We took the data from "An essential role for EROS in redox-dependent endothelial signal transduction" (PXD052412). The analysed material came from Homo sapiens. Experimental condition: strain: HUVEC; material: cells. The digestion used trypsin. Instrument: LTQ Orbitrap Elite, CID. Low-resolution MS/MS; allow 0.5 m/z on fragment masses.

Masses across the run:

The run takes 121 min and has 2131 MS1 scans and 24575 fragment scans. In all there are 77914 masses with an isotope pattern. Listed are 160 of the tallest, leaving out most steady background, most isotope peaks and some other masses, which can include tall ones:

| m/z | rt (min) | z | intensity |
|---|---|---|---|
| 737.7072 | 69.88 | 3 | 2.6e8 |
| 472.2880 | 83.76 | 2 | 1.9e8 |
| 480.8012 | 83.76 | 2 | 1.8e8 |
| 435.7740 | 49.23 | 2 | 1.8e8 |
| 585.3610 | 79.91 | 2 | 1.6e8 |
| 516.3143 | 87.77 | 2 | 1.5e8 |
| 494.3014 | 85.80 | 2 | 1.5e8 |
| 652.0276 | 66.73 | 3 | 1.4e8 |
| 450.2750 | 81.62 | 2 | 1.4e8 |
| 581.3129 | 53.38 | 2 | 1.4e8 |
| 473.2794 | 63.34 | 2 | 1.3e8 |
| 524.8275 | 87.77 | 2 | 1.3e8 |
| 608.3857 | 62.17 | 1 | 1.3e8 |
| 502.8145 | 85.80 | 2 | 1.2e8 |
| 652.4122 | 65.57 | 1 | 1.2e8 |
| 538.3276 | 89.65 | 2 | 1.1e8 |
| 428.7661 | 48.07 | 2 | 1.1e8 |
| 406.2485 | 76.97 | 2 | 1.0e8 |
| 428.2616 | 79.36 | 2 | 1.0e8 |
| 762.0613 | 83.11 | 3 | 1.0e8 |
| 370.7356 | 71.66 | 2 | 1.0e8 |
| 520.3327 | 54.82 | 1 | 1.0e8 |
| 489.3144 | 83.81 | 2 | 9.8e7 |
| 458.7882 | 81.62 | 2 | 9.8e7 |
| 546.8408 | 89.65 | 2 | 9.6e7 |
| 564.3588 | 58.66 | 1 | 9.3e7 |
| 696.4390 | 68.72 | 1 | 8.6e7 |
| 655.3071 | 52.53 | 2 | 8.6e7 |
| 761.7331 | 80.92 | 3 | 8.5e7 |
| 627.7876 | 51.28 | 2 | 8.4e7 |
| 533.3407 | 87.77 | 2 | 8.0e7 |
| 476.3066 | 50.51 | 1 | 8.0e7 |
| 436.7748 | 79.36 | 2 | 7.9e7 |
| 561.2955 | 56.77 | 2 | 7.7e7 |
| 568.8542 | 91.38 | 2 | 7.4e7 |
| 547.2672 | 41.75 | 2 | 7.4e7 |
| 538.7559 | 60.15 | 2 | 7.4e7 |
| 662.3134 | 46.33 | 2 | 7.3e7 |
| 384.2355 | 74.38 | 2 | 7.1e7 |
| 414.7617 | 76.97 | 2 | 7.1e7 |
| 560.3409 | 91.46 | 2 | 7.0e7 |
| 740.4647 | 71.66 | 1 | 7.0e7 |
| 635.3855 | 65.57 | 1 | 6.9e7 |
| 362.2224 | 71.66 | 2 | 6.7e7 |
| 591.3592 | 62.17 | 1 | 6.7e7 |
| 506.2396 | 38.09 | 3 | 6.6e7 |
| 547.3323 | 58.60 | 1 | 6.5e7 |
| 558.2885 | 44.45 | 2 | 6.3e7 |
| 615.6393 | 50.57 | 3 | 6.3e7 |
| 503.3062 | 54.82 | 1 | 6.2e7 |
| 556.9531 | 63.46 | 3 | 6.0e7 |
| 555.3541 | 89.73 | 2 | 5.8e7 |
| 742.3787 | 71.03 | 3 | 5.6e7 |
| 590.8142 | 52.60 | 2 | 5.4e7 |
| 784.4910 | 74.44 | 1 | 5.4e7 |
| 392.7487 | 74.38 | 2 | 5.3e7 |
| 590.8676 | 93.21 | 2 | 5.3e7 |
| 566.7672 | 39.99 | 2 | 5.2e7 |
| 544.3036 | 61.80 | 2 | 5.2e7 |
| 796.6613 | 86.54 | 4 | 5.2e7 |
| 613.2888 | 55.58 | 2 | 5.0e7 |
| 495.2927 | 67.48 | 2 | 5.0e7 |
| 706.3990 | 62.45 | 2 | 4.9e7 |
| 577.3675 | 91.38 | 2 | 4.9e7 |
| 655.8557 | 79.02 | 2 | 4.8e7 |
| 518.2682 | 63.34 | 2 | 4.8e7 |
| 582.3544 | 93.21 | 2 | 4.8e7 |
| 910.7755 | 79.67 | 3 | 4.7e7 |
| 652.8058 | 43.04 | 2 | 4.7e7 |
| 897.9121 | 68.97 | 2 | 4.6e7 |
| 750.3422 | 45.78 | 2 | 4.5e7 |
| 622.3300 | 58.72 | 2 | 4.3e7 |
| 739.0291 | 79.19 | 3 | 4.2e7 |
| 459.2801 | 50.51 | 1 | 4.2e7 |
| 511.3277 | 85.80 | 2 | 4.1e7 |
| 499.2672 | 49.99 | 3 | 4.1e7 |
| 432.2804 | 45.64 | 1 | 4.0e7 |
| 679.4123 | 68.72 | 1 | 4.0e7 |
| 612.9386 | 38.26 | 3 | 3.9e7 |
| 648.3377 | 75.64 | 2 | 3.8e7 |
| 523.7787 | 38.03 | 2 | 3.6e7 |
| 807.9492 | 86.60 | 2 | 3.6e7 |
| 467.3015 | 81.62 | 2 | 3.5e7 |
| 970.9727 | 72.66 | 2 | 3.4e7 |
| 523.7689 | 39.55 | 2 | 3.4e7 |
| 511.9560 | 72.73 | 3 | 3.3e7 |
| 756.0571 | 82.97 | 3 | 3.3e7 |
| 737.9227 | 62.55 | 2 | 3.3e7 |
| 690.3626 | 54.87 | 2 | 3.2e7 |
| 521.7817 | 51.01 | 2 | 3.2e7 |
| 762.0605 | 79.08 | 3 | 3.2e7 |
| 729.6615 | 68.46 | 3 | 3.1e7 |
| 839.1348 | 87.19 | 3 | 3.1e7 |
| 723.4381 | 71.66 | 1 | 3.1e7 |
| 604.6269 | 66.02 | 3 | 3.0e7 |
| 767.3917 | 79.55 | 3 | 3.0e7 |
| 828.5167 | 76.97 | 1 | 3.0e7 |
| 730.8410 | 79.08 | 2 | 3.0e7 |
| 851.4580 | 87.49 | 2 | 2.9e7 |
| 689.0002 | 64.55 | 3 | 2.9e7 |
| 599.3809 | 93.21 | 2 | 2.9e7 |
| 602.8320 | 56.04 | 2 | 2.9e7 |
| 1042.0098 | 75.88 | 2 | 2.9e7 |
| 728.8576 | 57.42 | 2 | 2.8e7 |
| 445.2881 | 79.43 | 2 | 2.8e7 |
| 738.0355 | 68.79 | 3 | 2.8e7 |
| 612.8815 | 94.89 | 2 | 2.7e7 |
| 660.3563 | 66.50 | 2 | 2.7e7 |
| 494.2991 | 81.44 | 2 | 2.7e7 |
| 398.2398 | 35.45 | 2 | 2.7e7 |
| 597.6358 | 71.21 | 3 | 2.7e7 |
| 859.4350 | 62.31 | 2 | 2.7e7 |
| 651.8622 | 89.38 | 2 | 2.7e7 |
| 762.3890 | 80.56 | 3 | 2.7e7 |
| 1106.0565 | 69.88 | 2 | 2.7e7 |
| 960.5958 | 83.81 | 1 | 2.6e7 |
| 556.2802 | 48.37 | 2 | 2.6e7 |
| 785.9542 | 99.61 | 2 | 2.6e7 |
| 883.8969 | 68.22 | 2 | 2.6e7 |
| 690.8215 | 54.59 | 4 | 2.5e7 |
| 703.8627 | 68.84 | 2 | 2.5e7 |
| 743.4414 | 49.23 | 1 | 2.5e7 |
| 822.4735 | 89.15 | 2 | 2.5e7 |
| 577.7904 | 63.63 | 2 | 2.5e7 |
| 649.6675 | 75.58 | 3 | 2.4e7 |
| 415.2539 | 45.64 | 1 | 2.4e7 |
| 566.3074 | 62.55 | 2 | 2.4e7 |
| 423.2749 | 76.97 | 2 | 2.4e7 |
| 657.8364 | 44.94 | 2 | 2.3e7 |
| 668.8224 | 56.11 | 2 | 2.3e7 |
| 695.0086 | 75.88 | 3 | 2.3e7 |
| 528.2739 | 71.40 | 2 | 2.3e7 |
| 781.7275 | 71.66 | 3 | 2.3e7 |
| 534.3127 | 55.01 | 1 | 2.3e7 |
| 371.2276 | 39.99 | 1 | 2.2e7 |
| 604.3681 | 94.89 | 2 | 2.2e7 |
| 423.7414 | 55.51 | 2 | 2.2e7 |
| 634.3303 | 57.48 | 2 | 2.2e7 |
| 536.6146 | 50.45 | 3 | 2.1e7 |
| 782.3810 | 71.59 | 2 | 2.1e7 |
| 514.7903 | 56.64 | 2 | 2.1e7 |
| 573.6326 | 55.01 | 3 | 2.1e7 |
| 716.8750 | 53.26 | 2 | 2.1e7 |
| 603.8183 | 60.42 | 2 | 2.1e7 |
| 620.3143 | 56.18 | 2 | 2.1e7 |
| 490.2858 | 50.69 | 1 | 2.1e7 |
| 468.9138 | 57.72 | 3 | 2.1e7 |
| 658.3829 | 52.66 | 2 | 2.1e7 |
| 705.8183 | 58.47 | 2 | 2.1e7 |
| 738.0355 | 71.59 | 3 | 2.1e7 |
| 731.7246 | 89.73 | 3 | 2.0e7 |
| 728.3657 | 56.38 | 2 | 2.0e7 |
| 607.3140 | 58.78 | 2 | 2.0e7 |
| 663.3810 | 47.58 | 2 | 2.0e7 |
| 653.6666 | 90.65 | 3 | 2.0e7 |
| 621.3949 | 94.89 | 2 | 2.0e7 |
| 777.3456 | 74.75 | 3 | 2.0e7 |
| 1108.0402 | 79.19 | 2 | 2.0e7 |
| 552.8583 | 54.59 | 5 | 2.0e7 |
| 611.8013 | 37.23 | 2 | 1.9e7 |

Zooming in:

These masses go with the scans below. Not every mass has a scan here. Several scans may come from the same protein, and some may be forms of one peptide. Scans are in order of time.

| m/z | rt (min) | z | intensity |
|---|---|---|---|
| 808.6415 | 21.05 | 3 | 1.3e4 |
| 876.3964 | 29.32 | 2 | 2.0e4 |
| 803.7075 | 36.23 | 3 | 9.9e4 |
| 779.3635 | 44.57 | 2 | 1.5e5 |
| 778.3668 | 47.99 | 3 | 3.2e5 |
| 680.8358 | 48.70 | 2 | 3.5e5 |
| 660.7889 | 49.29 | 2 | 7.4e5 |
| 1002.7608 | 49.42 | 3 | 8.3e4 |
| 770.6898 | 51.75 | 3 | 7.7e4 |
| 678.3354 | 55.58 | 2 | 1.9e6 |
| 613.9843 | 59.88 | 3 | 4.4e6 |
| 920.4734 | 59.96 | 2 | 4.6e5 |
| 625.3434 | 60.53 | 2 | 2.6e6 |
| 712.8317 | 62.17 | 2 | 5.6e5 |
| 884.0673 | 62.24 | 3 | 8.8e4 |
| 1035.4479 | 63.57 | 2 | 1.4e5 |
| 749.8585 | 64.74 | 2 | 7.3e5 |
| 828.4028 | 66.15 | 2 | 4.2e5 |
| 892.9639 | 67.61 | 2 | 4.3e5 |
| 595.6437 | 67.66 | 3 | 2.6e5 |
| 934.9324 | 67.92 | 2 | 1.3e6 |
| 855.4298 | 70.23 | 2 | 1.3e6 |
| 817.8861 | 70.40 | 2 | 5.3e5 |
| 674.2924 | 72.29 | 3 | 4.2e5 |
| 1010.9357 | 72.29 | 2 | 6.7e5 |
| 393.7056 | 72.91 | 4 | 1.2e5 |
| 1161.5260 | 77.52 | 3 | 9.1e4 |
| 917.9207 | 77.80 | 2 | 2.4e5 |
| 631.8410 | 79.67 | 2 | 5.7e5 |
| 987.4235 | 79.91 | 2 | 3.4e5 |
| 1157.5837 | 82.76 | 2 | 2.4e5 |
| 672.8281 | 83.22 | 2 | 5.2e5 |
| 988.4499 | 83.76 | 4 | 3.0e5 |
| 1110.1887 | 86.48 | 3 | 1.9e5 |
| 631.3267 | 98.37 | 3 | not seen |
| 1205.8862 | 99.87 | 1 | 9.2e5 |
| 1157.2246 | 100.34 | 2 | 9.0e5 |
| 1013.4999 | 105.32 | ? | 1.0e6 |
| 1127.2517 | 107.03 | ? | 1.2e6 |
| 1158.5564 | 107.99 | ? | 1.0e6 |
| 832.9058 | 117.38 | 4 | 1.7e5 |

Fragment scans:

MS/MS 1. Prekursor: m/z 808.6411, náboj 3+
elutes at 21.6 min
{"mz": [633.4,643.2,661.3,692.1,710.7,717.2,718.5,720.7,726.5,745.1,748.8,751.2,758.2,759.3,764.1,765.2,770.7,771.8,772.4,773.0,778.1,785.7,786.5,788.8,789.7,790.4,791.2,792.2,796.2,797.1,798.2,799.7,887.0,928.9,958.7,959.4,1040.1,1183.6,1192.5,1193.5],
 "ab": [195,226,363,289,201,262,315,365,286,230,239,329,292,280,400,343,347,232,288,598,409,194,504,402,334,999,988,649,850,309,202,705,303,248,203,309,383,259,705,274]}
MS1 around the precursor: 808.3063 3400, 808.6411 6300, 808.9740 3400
Fragment ions: 643.2 [b_10(2+)]; 758.2 [b_13(2+) +GDG]; 786.5 [b_14(2+) +G]; 748.8 [b_13-18(2+)]
Call: QMHEDYCFQCGDGGELVM[+15.9949]CDK (about even)
Protein: Histone-lysine N-methyltransferase NSD3 (NSD3, Q9BZ95), if the peptide is right

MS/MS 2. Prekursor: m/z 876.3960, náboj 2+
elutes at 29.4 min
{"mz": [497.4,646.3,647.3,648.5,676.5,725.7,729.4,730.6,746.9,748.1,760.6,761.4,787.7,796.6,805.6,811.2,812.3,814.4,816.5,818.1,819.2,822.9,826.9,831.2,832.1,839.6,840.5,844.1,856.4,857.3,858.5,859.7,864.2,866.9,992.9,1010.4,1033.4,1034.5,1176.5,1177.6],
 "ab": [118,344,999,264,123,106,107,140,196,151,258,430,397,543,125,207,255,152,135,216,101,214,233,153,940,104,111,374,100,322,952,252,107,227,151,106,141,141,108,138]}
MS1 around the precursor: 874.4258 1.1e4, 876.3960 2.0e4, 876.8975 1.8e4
Fragment ions: 647.3 [y_8]; 1177.6 [y_13]; 761.4 [y_17(2+)]; 1176.5 [b_12]; 796.6 [b_17(2+)]; 832.1 [b_18(2+) +A]; 648.5 [y_8+i]
Call: TEAASDPQHPAASEGAAAA (almost certain)
Protein: Synaptic vesicle membrane protein VAT-1 homolog (VAT1, Q99536)

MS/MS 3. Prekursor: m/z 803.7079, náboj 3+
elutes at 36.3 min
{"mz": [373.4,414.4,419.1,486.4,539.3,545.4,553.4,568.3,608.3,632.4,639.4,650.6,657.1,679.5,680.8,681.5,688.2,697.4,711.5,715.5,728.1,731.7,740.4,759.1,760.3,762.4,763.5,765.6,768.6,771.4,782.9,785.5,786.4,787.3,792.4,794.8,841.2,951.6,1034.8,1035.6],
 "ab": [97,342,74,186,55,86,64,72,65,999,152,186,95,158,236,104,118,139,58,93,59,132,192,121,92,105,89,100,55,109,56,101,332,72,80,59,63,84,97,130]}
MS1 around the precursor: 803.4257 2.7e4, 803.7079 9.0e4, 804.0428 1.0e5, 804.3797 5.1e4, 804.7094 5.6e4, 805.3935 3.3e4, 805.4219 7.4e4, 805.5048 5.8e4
Fragment ions: 419.1 [y_4]; 762.4 [y_8]; 553.4 [y_12(2+)]; 632.4 [y_14(2+) +SA]; 680.8 [y_15(2+) +P]; 731.7 [y_16(2+) +T]; 568.3 [b_12-98(2+)]; 639.4 [b_14-98(2+)]; 679.5 [b_14-18(2+)]; 711.5 [b_16-98(2+)]; 951.6 [b_10-98 or b_20-18(2+)]; 771.4 [prec-98(3+)]
Call: GQKS(+79.97)PGALETPSAAGSQGNTASQGK (more likely than not) / GQKSPGALET(+79.97)PSAAGSQGNTASQGK (less likely)
The peaks do not settle the modification site.
Protein: PALM2-AKAP2 fusion protein (PALM2AKAP2, Q9Y2D5)

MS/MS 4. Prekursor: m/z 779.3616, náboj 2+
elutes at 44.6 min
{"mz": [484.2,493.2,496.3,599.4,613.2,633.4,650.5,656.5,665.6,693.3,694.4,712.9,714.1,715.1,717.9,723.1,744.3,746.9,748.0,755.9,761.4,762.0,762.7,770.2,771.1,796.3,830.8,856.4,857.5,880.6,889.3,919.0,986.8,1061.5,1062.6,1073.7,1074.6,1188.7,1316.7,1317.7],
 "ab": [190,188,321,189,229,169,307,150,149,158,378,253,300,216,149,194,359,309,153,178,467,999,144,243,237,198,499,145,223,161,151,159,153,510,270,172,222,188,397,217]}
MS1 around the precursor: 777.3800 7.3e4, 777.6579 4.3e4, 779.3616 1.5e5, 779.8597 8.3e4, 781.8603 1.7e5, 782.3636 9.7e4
Fragment ions: 484.2 [y_4]; 613.2 [y_5 +E]; 744.3 [y_6 +M]; 857.5 [y_7 +I]; 1073.7 [y_9 +SE]; 1188.7 [y_10 +D]; 1316.7 [y_11 +Q]; 723.1 [y_12(2+) +Q]; 1074.6 [b_9]; 796.3 [b_7-18]; 1317.7 [y_11+i]
Call: LQQDSEIMESSYK (almost certain)
Protein: GPI-anchor transamidase (PIGK, Q92643)

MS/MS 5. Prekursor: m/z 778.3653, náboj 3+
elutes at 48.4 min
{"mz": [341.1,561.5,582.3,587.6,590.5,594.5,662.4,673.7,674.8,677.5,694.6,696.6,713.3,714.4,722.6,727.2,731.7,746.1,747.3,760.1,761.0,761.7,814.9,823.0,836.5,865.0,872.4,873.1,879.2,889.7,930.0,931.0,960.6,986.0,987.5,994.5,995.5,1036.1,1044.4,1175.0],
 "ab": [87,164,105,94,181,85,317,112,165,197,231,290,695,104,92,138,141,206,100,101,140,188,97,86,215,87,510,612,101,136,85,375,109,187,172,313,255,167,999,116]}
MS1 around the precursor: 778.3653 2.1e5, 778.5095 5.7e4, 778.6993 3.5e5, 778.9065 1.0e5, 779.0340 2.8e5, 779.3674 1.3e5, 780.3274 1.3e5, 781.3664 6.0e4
Fragment ions: 561.5 [y_5]; 662.4 [y_6 +T]; 761.7 [y_7 +V]; 889.7 [y_8 +Q]; 960.6 [y_9 +A]; 872.4 [y_16(2+)]; 582.3 [y_16(3+)]; 930.0 [y_17(2+) +D]; 994.5 [y_18(2+) +E]; 1044.4 [y_19(2+) +V]; 696.6 [y_19(3+)]; 590.5 [b_5]; 987.5 [b_9]; 836.5 [b_15(2+)]
Call: VFVEDPEGNKEEAQVTPDSDK (almost certain)
Protein: Filamin-B (FLNB, O75369)

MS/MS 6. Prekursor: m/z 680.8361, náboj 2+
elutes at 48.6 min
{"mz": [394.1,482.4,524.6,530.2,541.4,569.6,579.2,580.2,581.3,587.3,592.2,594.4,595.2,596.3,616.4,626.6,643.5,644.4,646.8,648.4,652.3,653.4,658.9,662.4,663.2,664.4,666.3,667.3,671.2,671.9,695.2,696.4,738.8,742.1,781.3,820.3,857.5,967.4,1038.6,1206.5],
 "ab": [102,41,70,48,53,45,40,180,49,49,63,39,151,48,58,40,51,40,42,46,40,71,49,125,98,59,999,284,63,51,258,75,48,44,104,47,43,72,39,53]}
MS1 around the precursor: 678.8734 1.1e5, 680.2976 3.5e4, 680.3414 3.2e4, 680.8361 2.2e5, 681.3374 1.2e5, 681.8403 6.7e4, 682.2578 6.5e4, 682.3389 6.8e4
Fragment ions: 666.3 [y_6]; 781.3 [y_7 +D]; 967.4 [y_8 +W]; 1206.5 [y_11 +PAA]; 652.3 [y_12(2+) +P]; 394.1 [b_5]; 580.2 [b_6 +W]; 695.2 [b_7 +D]; 648.4 [y_6-18]; 595.2 [y_11-18(2+) or y_11-17(2+)]; 671.9 [prec-18(2+)]; 581.3 [b_6+i]; 667.3 [y_6+i]; 696.4 [b_7+i]
Call: GPPAAWDPPPAER (almost certain)
Protein: Ras-interacting protein 1 (RASIP1, Q5U651)

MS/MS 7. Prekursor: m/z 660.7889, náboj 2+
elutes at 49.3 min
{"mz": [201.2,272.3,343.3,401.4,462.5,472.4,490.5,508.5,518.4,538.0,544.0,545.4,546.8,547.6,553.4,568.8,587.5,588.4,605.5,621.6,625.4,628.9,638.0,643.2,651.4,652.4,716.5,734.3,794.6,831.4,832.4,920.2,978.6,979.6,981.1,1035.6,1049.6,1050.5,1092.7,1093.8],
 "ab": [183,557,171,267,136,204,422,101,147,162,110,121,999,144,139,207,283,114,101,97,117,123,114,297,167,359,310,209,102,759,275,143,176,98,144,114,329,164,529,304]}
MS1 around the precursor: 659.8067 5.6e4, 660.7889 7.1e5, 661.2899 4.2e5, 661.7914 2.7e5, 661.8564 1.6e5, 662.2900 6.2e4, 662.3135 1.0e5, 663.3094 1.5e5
Fragment ions: 272.3 [y_2 +PR]; 401.4 [y_3 +E]; 587.5 [y_5 +DA]; 716.5 [y_6 +E]; 831.4 [y_7 +D]; 978.6 [y_8 +F]; 1035.6 [y_9 +G]; 518.4 [y_9(2+)]; 1092.7 [y_10 +G]; 546.8 [y_10(2+)]; 343.3 [b_4]; 490.5 [b_5 +F]; 605.5 [b_6 +D]; 734.3 [b_7 +E]; 1049.6 [b_10 +DAE]; 201.2 [a_2]; 462.5 [a_5]; 472.4 [y_4 or b_5-18]; 588.4 [y_5+i]; 832.4 [y_7+i]; 979.6 [y_8+i]; 1050.5 [b_10+i]; 1093.8 [y_10+i]
Call: DLGGFDEDAEPR (almost certain)
Protein: 45 kDa calcium-binding protein (SDF4, Q9BRK5)

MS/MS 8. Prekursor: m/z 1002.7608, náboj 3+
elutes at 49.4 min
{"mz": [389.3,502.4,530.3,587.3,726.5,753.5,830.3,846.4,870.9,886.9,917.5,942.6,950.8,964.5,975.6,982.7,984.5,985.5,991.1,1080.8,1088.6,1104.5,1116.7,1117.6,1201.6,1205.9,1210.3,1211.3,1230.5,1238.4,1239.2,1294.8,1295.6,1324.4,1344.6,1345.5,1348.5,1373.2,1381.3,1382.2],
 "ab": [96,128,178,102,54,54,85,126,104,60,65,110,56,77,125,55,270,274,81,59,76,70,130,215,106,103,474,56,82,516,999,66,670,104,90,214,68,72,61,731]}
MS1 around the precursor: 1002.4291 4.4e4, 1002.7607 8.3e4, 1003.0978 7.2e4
Fragment ions: 846.4 [y_7]; 975.6 [y_8 +E]; 1104.5 [y_9 +E]; 1348.5 [y_11 +DE]; 1210.3 [y_20(2+)]; 1238.4 [y_21(2+) +G]; 1344.6 [y_23(2+) +VL]; 530.3 [b_5]; 587.3 [b_6 +G]; 886.9 [b_16(2+)]; 1080.8 [b_19(2+) +EEE]; 1324.4 [b_23(2+)]; 942.6 [b_17-18(2+)]; 502.4 [a_5]
Call: GPYVLGPADREDEEEDEEEEEQTDPK isolated at M+1 (highly likely)
Protein: 1-phosphatidylinositol 4,5-bisphosphate phosphodiesterase beta-3 (PLCB3, Q01970)

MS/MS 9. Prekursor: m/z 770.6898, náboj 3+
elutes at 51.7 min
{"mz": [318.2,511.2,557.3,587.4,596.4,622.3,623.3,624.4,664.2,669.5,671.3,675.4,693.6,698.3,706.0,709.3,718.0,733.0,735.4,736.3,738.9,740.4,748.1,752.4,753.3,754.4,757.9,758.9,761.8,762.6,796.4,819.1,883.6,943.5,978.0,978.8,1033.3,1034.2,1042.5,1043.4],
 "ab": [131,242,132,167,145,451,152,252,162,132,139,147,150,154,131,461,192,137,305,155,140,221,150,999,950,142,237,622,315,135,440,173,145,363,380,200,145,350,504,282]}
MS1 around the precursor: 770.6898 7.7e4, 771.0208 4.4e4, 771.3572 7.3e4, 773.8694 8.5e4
Fragment ions: 622.3 [y_6]; 709.3 [y_7 +S]; 796.4 [y_8 +S]; 943.5 [y_9 +F]; 978.0 [y_19(2+)]; 1042.5 [y_20(2+) +E]; 757.9 [b_14(2+)]; 675.4 [b_13-18(2+)]
Call: LLEGEDAHLSSSQFSSGSQ(+0.98)SSR (about even)
Protein: Keratin, type I cytoskeletal 14 (KRT14, P02533) (or a close relative), a common contaminant, if the peptide is right

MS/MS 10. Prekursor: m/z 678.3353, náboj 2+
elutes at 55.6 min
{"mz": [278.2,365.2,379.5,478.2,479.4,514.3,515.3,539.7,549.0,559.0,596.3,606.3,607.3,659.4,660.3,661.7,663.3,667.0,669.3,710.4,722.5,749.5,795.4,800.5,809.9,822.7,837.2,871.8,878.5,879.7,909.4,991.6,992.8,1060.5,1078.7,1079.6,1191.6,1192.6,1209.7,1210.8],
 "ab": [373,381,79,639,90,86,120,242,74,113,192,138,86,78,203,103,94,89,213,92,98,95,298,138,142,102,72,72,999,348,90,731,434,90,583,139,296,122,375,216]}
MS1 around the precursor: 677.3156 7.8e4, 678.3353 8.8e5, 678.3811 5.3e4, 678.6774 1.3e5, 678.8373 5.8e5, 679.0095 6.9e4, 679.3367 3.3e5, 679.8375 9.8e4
Fragment ions: 278.2 [y_2 +MQ]; 365.2 [y_3 +S]; 478.2 [y_4 +L]; 749.5 [y_7 +DGV]; 878.5 [y_8 +E]; 379.5 [b_3 +LQH]; 722.5 [b_6 +VED]; 991.6 [b_9 +GVL]; 1078.7 [b_10 +S]; 1209.7 [b_11 +M]; 549.0 [y_10-18(2+)]; 1191.6 [b_11-18]; 669.3 [prec-18(2+)]; 879.7 [y_8+i]; 992.8 [b_9+i]; 1079.6 [b_10+i]; 1192.6 [b_11-18+i]; 1210.8 [b_11+i]
Call: LQHVEDGVLSMQ (almost certain)
Protein: Cytoskeleton-associated protein 4 (CKAP4, Q07065)

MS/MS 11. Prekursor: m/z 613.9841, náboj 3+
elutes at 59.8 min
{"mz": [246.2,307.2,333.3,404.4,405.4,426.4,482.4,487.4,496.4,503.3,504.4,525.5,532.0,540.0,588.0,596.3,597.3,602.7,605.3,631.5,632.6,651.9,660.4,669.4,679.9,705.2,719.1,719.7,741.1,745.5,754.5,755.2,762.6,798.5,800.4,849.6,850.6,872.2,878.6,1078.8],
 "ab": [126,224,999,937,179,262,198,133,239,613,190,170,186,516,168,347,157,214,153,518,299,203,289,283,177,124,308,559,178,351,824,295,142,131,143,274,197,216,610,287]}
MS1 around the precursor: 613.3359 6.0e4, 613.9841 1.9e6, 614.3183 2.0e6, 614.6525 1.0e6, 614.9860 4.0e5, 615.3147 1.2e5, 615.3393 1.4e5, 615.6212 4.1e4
Compared with scan 10, the neutral mass is about 484.27 Da heavier. Recurring here: that scan's b_10. Shifted by that mass: scan 10's y_2 to 762.6 (y_7 here), y_3 to 849.6 (y_8 here).
Fragment ions: 246.2 [y_2 +AR]; 333.3 [y_3 +S]; 404.4 [y_4 +A]; 503.3 [y_5 +V]; 631.5 [y_6 +Q]; 762.6 [y_7 +M]; 849.6 [y_8 +S]; 878.6 [b_8]; 496.4 [b_9(2+) +L]; 1078.8 [b_10 +S]; 540.0 [b_10(2+)]; 669.4 [b_12(2+) +MQ]; 719.1 [b_13(2+) +V]; 754.5 [b_14(2+) +A]; 487.4 [b_9-18(2+)]; 745.5 [b_14-18(2+) or y_7-17]; 405.4 [y_4+i]; 504.4 [y_5+i]
Call: LQHVEDGVLSMQVASAR (almost certain)
Protein: Cytoskeleton-associated protein 4 (CKAP4, Q07065)

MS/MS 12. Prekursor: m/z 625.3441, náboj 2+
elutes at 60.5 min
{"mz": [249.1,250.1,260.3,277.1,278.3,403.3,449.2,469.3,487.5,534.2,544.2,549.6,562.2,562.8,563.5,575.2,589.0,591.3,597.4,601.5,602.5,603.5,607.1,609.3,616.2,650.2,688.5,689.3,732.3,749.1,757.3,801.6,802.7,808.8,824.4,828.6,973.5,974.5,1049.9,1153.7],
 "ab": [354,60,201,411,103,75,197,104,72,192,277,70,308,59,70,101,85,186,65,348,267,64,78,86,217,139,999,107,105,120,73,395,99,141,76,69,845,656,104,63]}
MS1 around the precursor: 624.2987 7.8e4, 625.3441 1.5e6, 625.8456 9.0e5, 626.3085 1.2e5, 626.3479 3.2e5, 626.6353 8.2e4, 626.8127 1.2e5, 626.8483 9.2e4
Fragment ions: 260.3 [y_2 +LK]; 601.5 [y_6]; 688.5 [y_7 +S]; 801.6 [y_8 +L]; 973.5 [y_10 +GD]; 277.1 [b_2 +YL]; 449.2 [b_4 +GD]; 562.2 [b_5 +L]; 469.3 [y_4-18]; 249.1 [a_2]; 534.2 [a_5]; 616.2 [prec-18(2+)]; 802.7 [y_8+i]; 974.5 [y_10+i]
Call: YLGDLSGGQVLK (almost certain)
Protein: Heme oxygenase 1 (HMOX1, P09601)

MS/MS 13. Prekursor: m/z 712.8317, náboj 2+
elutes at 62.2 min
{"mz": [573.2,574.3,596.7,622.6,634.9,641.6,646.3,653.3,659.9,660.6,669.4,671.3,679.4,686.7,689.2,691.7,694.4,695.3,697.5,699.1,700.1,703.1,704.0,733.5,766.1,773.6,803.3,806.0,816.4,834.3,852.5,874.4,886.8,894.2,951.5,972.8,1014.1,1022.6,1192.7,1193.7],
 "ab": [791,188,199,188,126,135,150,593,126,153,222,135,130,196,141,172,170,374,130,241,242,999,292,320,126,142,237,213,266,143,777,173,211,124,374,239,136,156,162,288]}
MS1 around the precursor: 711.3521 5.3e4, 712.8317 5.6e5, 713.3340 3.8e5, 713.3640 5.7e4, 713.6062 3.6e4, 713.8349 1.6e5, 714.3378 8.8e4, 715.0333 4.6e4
Fragment ions: 852.5 [y_8]; 951.5 [y_9 +V]; 1022.6 [y_10 +A]; 573.2 [b_6]; 1192.7 [b_12]; 574.3 [b_6+i]
Call: DTDAAVGDNIGYIT (highly likely)
Protein: Actin-related protein 2/3 complex subunit 2 (ARPC2, O15144)

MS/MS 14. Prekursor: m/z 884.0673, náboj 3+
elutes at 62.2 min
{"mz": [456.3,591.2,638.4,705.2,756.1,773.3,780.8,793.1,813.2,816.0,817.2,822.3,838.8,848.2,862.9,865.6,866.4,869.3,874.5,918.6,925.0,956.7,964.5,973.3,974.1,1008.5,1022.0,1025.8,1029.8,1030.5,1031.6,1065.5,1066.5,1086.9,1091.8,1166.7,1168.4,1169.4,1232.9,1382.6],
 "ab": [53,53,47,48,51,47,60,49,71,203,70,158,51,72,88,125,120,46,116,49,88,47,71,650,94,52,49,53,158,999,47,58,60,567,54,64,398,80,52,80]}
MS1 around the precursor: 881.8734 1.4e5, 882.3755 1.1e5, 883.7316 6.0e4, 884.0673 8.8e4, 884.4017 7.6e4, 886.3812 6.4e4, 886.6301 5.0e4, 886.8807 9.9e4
Fragment ions: 1029.8 [y_18(2+)]; 1086.9 [y_19(2+) +D]; 822.3 [y_21(3+) +YQ]; 756.1 [b_6]; 816.0 [b_14(2+)]
Call: EGYQDYYPEEANGNTGASPYRLR (highly likely)
Protein: Amyloid-beta A4 precursor protein-binding family A member 2 (APBA2, Q99767)

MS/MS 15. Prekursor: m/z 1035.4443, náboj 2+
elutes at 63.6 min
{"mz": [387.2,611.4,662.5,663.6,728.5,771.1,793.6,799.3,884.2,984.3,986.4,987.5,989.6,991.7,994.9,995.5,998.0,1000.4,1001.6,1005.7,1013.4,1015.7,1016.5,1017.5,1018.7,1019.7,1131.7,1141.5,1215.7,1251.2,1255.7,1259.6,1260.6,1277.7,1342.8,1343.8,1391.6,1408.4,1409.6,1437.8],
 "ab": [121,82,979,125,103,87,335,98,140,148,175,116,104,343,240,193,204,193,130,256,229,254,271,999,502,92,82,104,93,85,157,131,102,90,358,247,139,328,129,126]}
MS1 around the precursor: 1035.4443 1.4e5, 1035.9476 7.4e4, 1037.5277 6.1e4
Fragment ions: 662.5 [y_5]; 793.6 [y_6 +M]; 1013.4 [y_8 +GY]; 1141.5 [y_9 +Q]; 1255.7 [y_10 +N]; 1342.8 [y_11 +S]; 728.5 [b_7]; 1277.7 [b_12]; 1408.4 [b_13 +M]; 995.5 [y_8-18]; 611.4 [b_6-18]; 1259.6 [b_12-18]; 1391.6 [b_13-17]; 663.6 [y_5+i]; 1343.8 [y_11+i]; 1409.6 [b_13+i]
Call: DDDEGPVSNQGYMPYLNR (highly likely)
Protein: Switch-associated protein 70 (SWAP70, Q9UH65)

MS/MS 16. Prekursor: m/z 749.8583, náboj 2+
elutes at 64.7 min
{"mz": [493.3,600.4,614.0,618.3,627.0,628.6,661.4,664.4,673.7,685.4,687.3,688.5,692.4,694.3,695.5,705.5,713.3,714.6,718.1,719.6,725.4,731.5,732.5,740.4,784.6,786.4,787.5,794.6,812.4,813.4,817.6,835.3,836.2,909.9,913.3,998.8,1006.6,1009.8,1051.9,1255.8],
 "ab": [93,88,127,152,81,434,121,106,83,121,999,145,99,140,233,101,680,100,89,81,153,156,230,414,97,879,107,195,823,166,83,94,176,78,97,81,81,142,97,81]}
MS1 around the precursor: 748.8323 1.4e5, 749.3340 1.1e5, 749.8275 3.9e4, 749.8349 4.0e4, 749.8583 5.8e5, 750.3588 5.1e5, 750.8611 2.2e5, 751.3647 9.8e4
Fragment ions: 687.3 [y_7]; 786.4 [y_8 +V]; 1006.6 [y_10 +GY]; 493.3 [b_4]; 713.3 [b_6 +GY]; 812.4 [b_7 +V]; 695.5 [b_6-18]; 685.4 [a_6]; 740.4 [prec-18(2+)]; 688.5 [y_7+i]; 787.5 [y_8+i]; 813.4 [b_7+i]
Call: SYIEGYVPSQADVA (more likely than not)
Protein: Elongation factor 1-beta (EEF1B2, P24534), if the peptide is right

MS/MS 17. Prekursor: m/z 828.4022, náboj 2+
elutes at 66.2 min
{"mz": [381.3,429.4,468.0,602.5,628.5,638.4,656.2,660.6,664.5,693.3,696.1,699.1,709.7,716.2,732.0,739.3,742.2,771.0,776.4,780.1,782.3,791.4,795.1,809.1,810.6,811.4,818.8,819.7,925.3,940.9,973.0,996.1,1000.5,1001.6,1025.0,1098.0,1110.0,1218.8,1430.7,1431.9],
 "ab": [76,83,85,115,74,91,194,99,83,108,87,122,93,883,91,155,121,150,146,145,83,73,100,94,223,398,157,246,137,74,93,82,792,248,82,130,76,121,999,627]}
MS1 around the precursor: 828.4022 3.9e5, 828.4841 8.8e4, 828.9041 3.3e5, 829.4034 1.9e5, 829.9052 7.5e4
Fragment ions: 660.6 [y_6]; 1000.5 [y_9 +PQD]; 1218.8 [y_11 +SM]; 1430.7 [y_13 +PD]; 716.2 [y_13(2+)]; 780.1 [y_14(2+) +Q]; 656.2 [b_6]; 771.0 [y_14-18(2+)]; 638.4 [b_6-18]; 628.5 [a_6]; 819.7 [prec-18(2+)]; 1001.6 [y_9+i]; 1431.9 [y_13+i]
Call: PQPDSMPQDLSEALK (highly likely)
Protein: Heme oxygenase 1 (HMOX1, P09601)

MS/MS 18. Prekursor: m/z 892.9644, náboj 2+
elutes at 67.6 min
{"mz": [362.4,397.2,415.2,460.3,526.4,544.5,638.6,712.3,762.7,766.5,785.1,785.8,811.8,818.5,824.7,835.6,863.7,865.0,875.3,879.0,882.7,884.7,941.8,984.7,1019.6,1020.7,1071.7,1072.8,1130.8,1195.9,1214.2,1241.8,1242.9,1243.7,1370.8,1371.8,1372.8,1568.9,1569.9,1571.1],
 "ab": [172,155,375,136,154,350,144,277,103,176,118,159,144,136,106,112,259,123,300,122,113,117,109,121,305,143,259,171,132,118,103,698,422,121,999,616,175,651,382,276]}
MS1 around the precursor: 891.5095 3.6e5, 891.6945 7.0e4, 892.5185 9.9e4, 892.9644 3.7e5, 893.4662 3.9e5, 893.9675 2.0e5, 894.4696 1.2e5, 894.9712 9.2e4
Fragment ions: 415.2 [y_4]; 544.5 [y_5 +E]; 882.7 [y_9]; 1019.6 [y_10 +H]; 362.4 [b_3 +VYV]; 638.6 [b_5 +YL]; 766.5 [b_6 +Q]; 1071.7 [b_9 +HPA]; 1241.8 [b_11 +GI]; 1370.8 [b_12 +E]; 1568.9 [b_14 +PT]; 785.1 [b_14(2+)]; 397.2 [y_4-18]; 526.4 [y_5-18]; 1130.8 [y_11-17]; 1020.7 [y_10+i]; 1072.8 [b_9+i]; 1242.9 [b_11+i]; 1371.8 [b_12+i]; 1569.9 [b_14+i]
Call: VYVYLQHPAGIEPTPT (almost certain)
Protein: Integrin alpha-5 (ITGA5, P08648)

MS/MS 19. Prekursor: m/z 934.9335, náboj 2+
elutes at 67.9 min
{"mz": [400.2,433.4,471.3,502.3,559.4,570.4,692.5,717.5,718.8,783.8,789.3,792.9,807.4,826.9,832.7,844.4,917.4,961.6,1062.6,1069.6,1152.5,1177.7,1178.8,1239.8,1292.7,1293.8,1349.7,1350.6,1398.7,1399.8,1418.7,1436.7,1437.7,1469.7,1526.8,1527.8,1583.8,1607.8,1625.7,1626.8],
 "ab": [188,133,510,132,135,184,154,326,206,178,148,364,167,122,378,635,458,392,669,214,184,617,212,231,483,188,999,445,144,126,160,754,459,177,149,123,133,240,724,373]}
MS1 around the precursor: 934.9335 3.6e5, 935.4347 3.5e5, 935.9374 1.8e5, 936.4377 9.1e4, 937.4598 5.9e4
Fragment ions: 400.2 [y_4]; 471.3 [y_5 +A]; 570.4 [y_6 +V]; 717.5 [y_7 +F]; 832.7 [y_8 +D]; 961.6 [y_9 +E]; 1062.6 [y_10 +T]; 1177.7 [y_11 +D]; 1292.7 [y_12 +D]; 1349.7 [y_13 +G]; 1436.7 [y_14 +S]; 1583.8 [y_15 +F]; 433.4 [b_4]; 692.5 [b_7 +SGD]; 807.4 [b_8 +D]; 1152.5 [b_11 +TED]; 1398.7 [b_13 +FV]; 1469.7 [b_14 +A]; 1526.8 [b_15 +G]; 1625.7 [b_16 +V]; 1418.7 [y_14-18]; 502.3 [b_5-18]; 559.4 [b_6-18]; 789.3 [b_8-18]; 1607.8 [b_16-18]; 1178.8 [y_11+i]; 1293.8 [y_12+i]; 1350.6 [y_13+i]; 1399.8 [b_13+i]; 1437.7 [y_14+i]; 1527.8 [b_15+i]; 1626.8 [b_16+i]
Call: VGEFSGDDTEDFVAGVPK (almost certain)
Protein: Integrin alpha-5 (ITGA5, P08648)

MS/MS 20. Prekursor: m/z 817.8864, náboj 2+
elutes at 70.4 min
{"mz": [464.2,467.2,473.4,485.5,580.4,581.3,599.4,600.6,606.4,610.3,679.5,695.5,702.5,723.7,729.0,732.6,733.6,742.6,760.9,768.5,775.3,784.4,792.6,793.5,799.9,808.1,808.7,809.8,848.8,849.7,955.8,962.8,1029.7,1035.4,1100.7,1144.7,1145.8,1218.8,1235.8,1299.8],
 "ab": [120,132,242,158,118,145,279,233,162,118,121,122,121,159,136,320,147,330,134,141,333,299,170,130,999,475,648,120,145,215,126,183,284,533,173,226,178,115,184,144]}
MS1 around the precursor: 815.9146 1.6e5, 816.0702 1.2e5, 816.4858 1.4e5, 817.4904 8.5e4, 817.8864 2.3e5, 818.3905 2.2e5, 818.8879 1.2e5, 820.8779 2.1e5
Fragment ions: 464.2 [y_4]; 606.4 [y_6 +AA]; 792.6 [y_7 +W]; 1035.4 [y_9 +NE]; 1235.8 [y_11 +SI]; 1029.7 [b_9]; 1100.7 [b_10 +A]; 1299.8 [b_12 +AQ]; 808.7 [prec-18(2+)]
Call: SALQSINEWAAQTTD (almost certain)
Protein: Serpin H1 (SERPINH1, P50454)

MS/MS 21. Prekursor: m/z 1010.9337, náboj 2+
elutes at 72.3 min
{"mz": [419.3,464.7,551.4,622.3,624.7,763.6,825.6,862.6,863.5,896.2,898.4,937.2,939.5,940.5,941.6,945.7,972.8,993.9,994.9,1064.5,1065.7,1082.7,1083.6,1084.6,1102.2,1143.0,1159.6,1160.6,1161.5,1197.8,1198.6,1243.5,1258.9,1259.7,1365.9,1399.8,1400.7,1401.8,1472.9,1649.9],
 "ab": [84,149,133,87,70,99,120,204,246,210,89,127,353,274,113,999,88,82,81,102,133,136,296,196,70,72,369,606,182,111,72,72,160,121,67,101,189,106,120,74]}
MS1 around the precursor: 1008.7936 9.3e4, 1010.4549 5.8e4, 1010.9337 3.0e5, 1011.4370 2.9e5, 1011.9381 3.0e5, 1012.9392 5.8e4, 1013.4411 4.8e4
Fragment ions: 551.4 [y_5]; 622.3 [y_6 +A]; 939.5 [y_9 +DAM]; 1159.6 [y_11 +GY]; 1258.9 [y_12 +V]; 763.6 [b_7]; 862.6 [b_8 +V]; 1082.7 [b_10 +GY]; 1197.8 [b_11 +D]; 1399.8 [b_13 +AM]; 1064.5 [b_10-18]; 1065.7 [b_10-17]; 1259.7 [y_12+i]
Call: IMQSSSEVGYDAMAGDFVN (highly likely)
Protein: 60 kDa heat shock protein, mitochondrial (HSPD1, P10809)

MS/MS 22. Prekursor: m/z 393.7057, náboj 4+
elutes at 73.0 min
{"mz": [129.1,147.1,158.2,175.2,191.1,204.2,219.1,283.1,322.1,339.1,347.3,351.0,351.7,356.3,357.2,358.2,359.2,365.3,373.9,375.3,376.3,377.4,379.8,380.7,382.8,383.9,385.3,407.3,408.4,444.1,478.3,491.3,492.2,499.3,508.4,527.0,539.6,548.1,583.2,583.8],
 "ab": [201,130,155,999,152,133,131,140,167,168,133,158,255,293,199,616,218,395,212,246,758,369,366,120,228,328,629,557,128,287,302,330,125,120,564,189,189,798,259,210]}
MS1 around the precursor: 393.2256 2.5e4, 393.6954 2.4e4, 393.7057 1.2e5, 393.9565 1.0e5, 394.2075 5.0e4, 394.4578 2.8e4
Fragment ions: 147.1 [y_1 +K]; 375.3 [y_3 +DL]; 478.3 [y_4 +C]; 356.3 [b_3 +QRA]; 351.0 [b_7(2+)]; 491.3 [b_10(2+) +GSH]; 548.1 [b_11(2+) +L]; 129.1 [y_1-18]
Call: QRAVTGSGSHLCDLK (highly likely)
Protein: FMR1-interacting protein NUFIP1 (NUFIP1, Q9UHK0)

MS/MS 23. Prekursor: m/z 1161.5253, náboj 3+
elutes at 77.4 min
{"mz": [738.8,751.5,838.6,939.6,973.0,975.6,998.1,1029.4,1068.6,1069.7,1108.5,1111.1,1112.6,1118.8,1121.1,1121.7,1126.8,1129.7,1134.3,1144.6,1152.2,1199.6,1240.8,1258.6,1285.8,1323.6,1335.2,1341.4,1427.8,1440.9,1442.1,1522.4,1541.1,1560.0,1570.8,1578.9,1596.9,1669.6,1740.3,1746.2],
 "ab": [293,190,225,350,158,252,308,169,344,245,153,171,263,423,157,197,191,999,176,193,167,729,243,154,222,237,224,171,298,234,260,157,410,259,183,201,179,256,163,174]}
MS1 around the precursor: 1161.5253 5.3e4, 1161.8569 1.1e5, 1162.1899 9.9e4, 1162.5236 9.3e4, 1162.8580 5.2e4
Fragment ions: 751.5 [y_6]; 838.6 [y_7 +S]; 939.6 [y_8 +T]; 1068.6 [y_9 +E]; 1199.6 [y_10 +M]; 1427.8 [y_12 +EV]; 1541.1 [y_13 +L]; 975.6 [y_17-18(2+)]; 1129.7 [a_10]; 1069.7 [y_9+i]
Call: LTEELQTVENGYHDNPTLEVMETSSEMQEK isolated at M+1 (about even) / LTEELQTVEN(+0.98)GYHDNPTLEVMETSSEMQEK (less likely)
Protein: Podocalyxin (PODXL, O00592), if the peptide is right

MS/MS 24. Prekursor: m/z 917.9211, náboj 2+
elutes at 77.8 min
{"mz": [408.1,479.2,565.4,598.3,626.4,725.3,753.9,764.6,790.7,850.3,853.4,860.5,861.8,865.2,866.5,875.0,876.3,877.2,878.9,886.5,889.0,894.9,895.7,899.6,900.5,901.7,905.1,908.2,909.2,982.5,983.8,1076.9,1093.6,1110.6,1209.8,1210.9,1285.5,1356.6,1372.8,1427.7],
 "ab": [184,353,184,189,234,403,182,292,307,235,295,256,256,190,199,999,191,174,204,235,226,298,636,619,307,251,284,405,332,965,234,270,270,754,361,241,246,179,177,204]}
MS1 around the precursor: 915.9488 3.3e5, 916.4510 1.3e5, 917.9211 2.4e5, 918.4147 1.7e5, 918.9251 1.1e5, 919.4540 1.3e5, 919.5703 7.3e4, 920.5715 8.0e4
Fragment ions: 408.1 [y_3 +FNK]; 479.2 [y_4 +A]; 764.6 [y_7 +DVA]; 895.7 [y_8 +M]; 982.5 [y_9 +S]; 1110.6 [y_10 +Q]; 1209.8 [y_11 +V]; 1372.8 [y_12 +Y]; 626.4 [b_5]; 725.3 [b_6 +V]; 853.4 [b_7 +Q]; 1285.5 [b_11]; 1356.6 [b_12 +A]; 1427.7 [b_13 +A]; 1093.6 [y_10-17]; 598.3 [a_5]; 1210.9 [y_11+i]
Call: AFEDYVQSMDVAAFNK (almost certain)
Protein: Elongation factor 1-beta (EEF1B2, P24534)

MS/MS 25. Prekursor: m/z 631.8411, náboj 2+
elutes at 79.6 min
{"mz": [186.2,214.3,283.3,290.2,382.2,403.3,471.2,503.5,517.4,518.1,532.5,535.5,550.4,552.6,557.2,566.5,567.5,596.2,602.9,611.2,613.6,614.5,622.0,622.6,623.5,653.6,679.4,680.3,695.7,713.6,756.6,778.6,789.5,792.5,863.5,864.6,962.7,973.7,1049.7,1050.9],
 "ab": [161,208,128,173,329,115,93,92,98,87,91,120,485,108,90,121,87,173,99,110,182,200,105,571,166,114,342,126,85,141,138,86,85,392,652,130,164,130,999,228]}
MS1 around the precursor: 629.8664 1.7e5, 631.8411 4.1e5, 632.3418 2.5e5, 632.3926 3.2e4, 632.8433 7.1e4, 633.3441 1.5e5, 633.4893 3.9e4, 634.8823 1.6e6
Fragment ions: 290.2 [y_2 +DR]; 403.3 [y_3 +L]; 550.4 [y_4 +F]; 679.4 [y_5 +E]; 792.5 [y_6 +L]; 863.5 [y_7 +A]; 962.7 [y_8 +V]; 1049.7 [y_9 +S]; 214.3 [b_2 +NV]; 471.2 [b_5 +SVA]; 713.6 [b_7 +LE]; 973.7 [b_9 +FL]; 283.3 [b_3-18]; 382.2 [b_4-18]; 566.5 [b_6-18]; 186.2 [a_2]; 622.6 [prec-18(2+)]; 680.3 [y_5+i]; 864.6 [y_7+i]; 1050.9 [y_9+i]
Call: NVSVALEFLDR (almost certain)
Protein: Filamin-B (FLNB, O75369) (or a close relative)

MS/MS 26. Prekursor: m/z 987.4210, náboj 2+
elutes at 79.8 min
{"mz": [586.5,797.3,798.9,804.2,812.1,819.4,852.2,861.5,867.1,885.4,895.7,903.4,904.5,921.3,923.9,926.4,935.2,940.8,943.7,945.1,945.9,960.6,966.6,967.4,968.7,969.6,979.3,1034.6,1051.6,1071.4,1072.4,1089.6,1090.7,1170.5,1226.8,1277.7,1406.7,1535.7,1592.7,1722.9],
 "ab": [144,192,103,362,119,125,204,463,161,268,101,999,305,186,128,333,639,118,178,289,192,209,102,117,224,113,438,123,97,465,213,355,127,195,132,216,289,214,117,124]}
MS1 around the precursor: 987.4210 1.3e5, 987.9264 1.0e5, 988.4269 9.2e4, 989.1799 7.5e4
Fragment ions: 885.4 [y_8]; 1071.4 [y_10 +GE]; 1170.5 [y_11 +V]; 903.4 [b_7]; 960.6 [b_8 +G]; 1089.6 [b_9 +E]; 1277.7 [b_11 +GM]; 1406.7 [b_12 +E]; 1535.7 [b_13 +E]; 1592.7 [b_14 +G]; 861.5 [b_15(2+) +E]; 935.2 [b_16(2+) +F]; 979.3 [prec-17(2+)]; 904.5 [b_7+i]; 1072.4 [y_10+i]; 1090.7 [b_9+i]
Call: AFVHWYVGEGMEEGEFS (almost certain)
Protein: Tubulin alpha-1A chain (TUBA1A, Q71U36) (or a close relative)

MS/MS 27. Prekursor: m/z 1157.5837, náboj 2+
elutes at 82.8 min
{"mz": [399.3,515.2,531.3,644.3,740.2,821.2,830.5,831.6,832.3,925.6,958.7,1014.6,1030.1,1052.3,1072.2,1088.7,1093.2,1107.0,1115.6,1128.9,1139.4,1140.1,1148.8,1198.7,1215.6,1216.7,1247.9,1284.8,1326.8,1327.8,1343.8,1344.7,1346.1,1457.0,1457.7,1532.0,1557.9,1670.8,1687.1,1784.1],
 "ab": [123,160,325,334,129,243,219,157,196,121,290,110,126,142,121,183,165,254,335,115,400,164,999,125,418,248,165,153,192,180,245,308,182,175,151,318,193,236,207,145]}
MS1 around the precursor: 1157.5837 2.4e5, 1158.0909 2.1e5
Fragment ions: 531.3 [y_4]; 644.3 [y_5 +L]; 830.5 [y_7 +SV]; 958.7 [y_8 +Q]; 1215.6 [y_10 +QE]; 1343.8 [y_11 +Q]; 1457.0 [y_12 +L]; 1557.9 [y_13 +T]; 1687.1 [y_14 +Q(+0.98)]; 1093.2 [y_18(2+)]; 1670.8 [b_14]; 1784.1 [b_15 +L]; 399.3 [y_3-17]; 1198.7 [y_10-17]; 1326.8 [y_11-17]; 1148.8 [prec-18(2+)]; 1216.7 [y_10+i]; 1327.8 [y_11-17+i]
Call: EQELQQ(+0.98)TLQQEQSVLDQLR (about even) / EQELQQTLQ(+0.98)QEQSVLDQLR (less likely) / EQELQ(+0.98)QTLQQEQSVLDQLR (less likely) / EQ(+0.98)ELQQTLQQEQSVLDQLR (less likely)
The peaks do not settle the modification site.
Protein: Plectin (PLEC, Q15149), if the peptide is right

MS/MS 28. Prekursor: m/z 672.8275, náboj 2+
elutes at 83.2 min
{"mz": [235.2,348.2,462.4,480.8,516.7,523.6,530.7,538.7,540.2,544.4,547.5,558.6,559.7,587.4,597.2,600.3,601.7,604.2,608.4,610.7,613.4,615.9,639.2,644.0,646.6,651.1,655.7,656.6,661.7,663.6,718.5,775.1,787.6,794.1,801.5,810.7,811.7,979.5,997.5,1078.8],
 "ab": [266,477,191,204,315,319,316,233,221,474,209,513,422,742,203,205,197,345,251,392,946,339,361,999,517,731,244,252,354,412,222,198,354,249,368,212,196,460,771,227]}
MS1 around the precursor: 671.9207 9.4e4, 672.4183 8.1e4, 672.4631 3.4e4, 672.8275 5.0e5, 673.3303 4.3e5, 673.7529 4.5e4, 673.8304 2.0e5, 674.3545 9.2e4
Fragment ions: 558.6 [y_5]; 801.5 [y_7 +NE]; 997.5 [y_9 +PV]; 235.2 [b_2 +AY]; 348.2 [b_3 +L]; 544.4 [b_5 +PV]; 787.6 [b_7 +NE]; 1078.8 [b_10 +SFG]; 663.6 [prec-18(2+)]
Call: AYLPVNESFGFT (about even)
Protein: Elongation factor 2 (EEF2, P13639), if the peptide is right

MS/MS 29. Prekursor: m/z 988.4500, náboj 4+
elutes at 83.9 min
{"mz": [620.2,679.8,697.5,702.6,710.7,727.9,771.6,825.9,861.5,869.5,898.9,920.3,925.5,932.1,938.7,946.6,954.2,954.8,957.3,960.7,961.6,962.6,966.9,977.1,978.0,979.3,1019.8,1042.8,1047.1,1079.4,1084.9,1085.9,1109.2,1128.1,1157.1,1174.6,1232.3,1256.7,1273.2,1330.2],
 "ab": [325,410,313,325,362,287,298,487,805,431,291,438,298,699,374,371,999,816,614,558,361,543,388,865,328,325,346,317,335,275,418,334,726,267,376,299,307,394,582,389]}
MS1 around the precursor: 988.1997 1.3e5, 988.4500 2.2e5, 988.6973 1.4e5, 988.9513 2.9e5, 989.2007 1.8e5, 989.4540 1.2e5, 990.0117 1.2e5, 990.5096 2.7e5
Fragment ions: none made
Call: none found

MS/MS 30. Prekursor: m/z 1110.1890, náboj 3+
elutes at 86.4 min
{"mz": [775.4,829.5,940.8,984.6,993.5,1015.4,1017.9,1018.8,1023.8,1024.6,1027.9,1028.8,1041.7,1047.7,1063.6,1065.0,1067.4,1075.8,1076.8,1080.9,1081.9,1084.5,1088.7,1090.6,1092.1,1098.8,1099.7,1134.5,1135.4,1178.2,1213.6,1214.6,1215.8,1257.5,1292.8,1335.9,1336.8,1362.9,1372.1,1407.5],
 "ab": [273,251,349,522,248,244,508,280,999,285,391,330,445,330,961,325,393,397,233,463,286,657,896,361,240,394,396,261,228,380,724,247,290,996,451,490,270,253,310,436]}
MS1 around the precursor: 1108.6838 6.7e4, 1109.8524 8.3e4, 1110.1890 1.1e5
Fragment ions: 1099.7 [y_23(2+)]; 1257.5 [y_27(2+)]; 1372.1 [y_30(2+) +ASA]; 1407.5 [y_31(2+) +A]; 1047.7 [y_35(3+)]
Call: STAPSAAASASASAAASSPAGGGAEALELLEHCGVCR (highly likely)
Protein: Transcription intermediary factor 1-beta (TRIM28, Q13263)

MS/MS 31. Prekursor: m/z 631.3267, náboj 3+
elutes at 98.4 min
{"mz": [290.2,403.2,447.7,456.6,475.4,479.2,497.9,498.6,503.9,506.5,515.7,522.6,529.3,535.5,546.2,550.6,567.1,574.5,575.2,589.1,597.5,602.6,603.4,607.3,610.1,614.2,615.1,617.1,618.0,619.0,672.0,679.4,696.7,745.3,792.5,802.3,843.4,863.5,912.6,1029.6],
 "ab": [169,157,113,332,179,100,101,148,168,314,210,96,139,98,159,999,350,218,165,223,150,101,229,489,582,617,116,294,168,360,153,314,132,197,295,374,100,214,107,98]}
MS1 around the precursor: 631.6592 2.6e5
Compared with scan 25, the neutral mass is about 629.29 Da heavier. The peaks in common include that scan's y_2, y_3, y_5, y_6 and y_7. Moved by the same mass: that scan's b_2 to 843.4 (b_7 here).
Fragment ions: 290.2 [y_2 +DR]; 403.2 [y_3 +L]; 679.4 [y_5 +EF]; 792.5 [y_6 +L]; 863.5 [y_7 +A]; 575.2 [y_10(2+) +VSV]; 696.7 [y_12(2+) +EN]; 843.4 [b_7]; 1029.6 [b_9 +SV]; 607.3 [b_11(2+) +AL]; 672.0 [b_12(2+) +E]; 745.3 [b_13(2+) +F]; 802.3 [b_14(2+) +L]; 506.5 [b_9-18(2+)]; 550.6 [b_10(2+) or y_4]
Call: QMQLENVSVALEFLDR (almost certain)
Protein: Filamin-B (FLNB, O75369) (or a close relative)

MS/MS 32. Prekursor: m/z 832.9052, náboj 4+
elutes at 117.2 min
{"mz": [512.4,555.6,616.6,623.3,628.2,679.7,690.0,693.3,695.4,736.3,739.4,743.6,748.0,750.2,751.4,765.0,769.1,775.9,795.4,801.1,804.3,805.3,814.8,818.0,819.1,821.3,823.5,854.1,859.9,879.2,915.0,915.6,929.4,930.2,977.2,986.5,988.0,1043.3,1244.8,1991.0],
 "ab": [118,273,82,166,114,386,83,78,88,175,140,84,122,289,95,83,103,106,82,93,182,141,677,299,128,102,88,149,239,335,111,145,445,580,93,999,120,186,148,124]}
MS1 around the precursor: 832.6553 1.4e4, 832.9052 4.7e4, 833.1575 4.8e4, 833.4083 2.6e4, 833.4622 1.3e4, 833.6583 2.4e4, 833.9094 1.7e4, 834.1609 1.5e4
Fragment ions: 814.8 [y_13(2+)]; 879.2 [y_14(2+) +E]; 930.2 [y_15(2+) +T]; 986.5 [y_16(2+) +L]; 1043.3 [y_17(2+) +L]; 795.4 [y_20(3+) +ADL]; 679.7 [b_12(2+)]; 915.6 [b_16(2+)]
Call: WYQADSPPADLLLTEEEFLSFLHPEHSR(+0.98) (less likely) / WYQADSPPADLLLTEEEFLSFLHPEHSR isolated at M+1 (less likely)
Either deamidation, or the instrument picked a heavier isotope.
Protein: 45 kDa calcium-binding protein (SDF4, Q9BRK5), if the peptide is right

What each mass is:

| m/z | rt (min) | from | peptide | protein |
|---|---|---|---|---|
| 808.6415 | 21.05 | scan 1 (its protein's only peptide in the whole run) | QMHEDYCFQCGDGGELVM[+15.9949]CDK (uncertain) | NSD3, if the peptide is right (rests on one peptide) |
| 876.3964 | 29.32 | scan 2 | TEAASDPQHPAASEGAAAA | VAT1 |
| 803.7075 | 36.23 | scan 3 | GQKS(+79.97)PGALETPSAAGSQGNTASQGK (site uncertain) | PALM2AKAP2 |
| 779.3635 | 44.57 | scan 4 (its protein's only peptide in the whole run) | LQQDSEIMESSYK | PIGK (rests on one peptide) |
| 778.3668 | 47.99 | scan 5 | VFVEDPEGNKEEAQVTPDSDK | FLNB |
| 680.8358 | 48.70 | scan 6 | GPPAAWDPPPAER | RASIP1 |
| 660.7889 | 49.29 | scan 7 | DLGGFDEDAEPR | SDF4 |
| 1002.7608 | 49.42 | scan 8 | GPYVLGPADREDEEEDEEEEEQTDPK isolated at M+1 | PLCB3 |
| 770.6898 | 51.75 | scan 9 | LLEGEDAHLSSSQFSSGSQ(+0.98)SSR (only a guess) | KRT14 (or a close relative), a contaminant, if the peptide is right |
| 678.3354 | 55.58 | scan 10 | LQHVEDGVLSMQ | CKAP4 |
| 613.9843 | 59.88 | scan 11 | LQHVEDGVLSMQVASAR | CKAP4 |
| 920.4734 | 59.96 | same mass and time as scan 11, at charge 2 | LQHVEDGVLSMQVASAR | CKAP4 |
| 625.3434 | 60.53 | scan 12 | YLGDLSGGQVLK | HMOX1 |
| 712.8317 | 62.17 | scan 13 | DTDAAVGDNIGYIT | ARPC2 |
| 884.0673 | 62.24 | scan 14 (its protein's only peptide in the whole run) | EGYQDYYPEEANGNTGASPYRLR | APBA2 (rests on one peptide) |
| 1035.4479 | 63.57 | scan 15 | DDDEGPVSNQGYMPYLNR | SWAP70 |
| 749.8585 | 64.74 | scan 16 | SYIEGYVPSQADVA (uncertain) | EEF1B2, if the peptide is right |
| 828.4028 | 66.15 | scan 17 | PQPDSMPQDLSEALK | HMOX1 |
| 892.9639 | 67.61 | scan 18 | VYVYLQHPAGIEPTPT | ITGA5 |
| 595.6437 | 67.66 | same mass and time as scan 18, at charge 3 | VYVYLQHPAGIEPTPT | ITGA5 |
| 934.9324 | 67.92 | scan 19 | VGEFSGDDTEDFVAGVPK | ITGA5 |
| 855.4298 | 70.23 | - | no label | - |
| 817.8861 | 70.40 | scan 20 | SALQSINEWAAQTTD | SERPINH1 |
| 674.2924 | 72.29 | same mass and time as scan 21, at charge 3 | IMQSSSEVGYDAMAGDFVN | HSPD1 |
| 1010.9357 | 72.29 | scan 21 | IMQSSSEVGYDAMAGDFVN | HSPD1 |
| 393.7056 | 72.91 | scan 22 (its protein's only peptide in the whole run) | QRAVTGSGSHLCDLK | NUFIP1 (rests on one peptide) |
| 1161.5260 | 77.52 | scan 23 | LTEELQTVENGYHDNPTLEVMETSSEMQEK isolated at M+1 (uncertain) | PODXL, if the peptide is right |
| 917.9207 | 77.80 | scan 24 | AFEDYVQSMDVAAFNK | EEF1B2 |
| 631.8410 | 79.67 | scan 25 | NVSVALEFLDR | FLNB (or a close relative) |
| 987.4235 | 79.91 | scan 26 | AFVHWYVGEGMEEGEFS | TUBA1A (or a close relative) |
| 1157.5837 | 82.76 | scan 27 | EQELQQ(+0.98)TLQQEQSVLDQLR (only a guess) | PLEC, if the peptide is right |
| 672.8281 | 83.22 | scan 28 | AYLPVNESFGFT (uncertain) | EEF2, if the peptide is right |
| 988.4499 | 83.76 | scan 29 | no label | - |
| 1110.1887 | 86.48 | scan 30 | STAPSAAASASASAAASSPAGGGAEALELLEHCGVCR | TRIM28 |
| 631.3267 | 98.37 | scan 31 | QMQLENVSVALEFLDR | FLNB (or a close relative) |
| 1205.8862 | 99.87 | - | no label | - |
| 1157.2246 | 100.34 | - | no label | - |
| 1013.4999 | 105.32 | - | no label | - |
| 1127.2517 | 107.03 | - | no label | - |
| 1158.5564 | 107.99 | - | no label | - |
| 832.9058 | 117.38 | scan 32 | WYQADSPPADLLLTEEEFLSFLHPEHSR(+0.98) (only a guess) | SDF4, if the peptide is right |

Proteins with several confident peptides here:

- Scans 5, 25 and 31: 3 peptides of Filamin-B (FLNB, O75369). These scans cover residues 74-89 and 291-311 of its 2602 residues. 2 of the peptides could also come from a close relative.
- Scans 10 and 11: 2 peptides of Cytoskeleton-associated protein 4 (CKAP4, Q07065). These scans cover residues 413-429 of its 602 residues.
- Scans 12 and 17: 2 peptides of Heme oxygenase 1 (HMOX1, P09601). These scans cover residues 4-18 and 137-148 of its 288 residues.
- Scans 18 and 19: 2 peptides of Integrin alpha-5 (ITGA5, P08648). These scans cover residues 278-295 and 365-380 of its 1049 residues.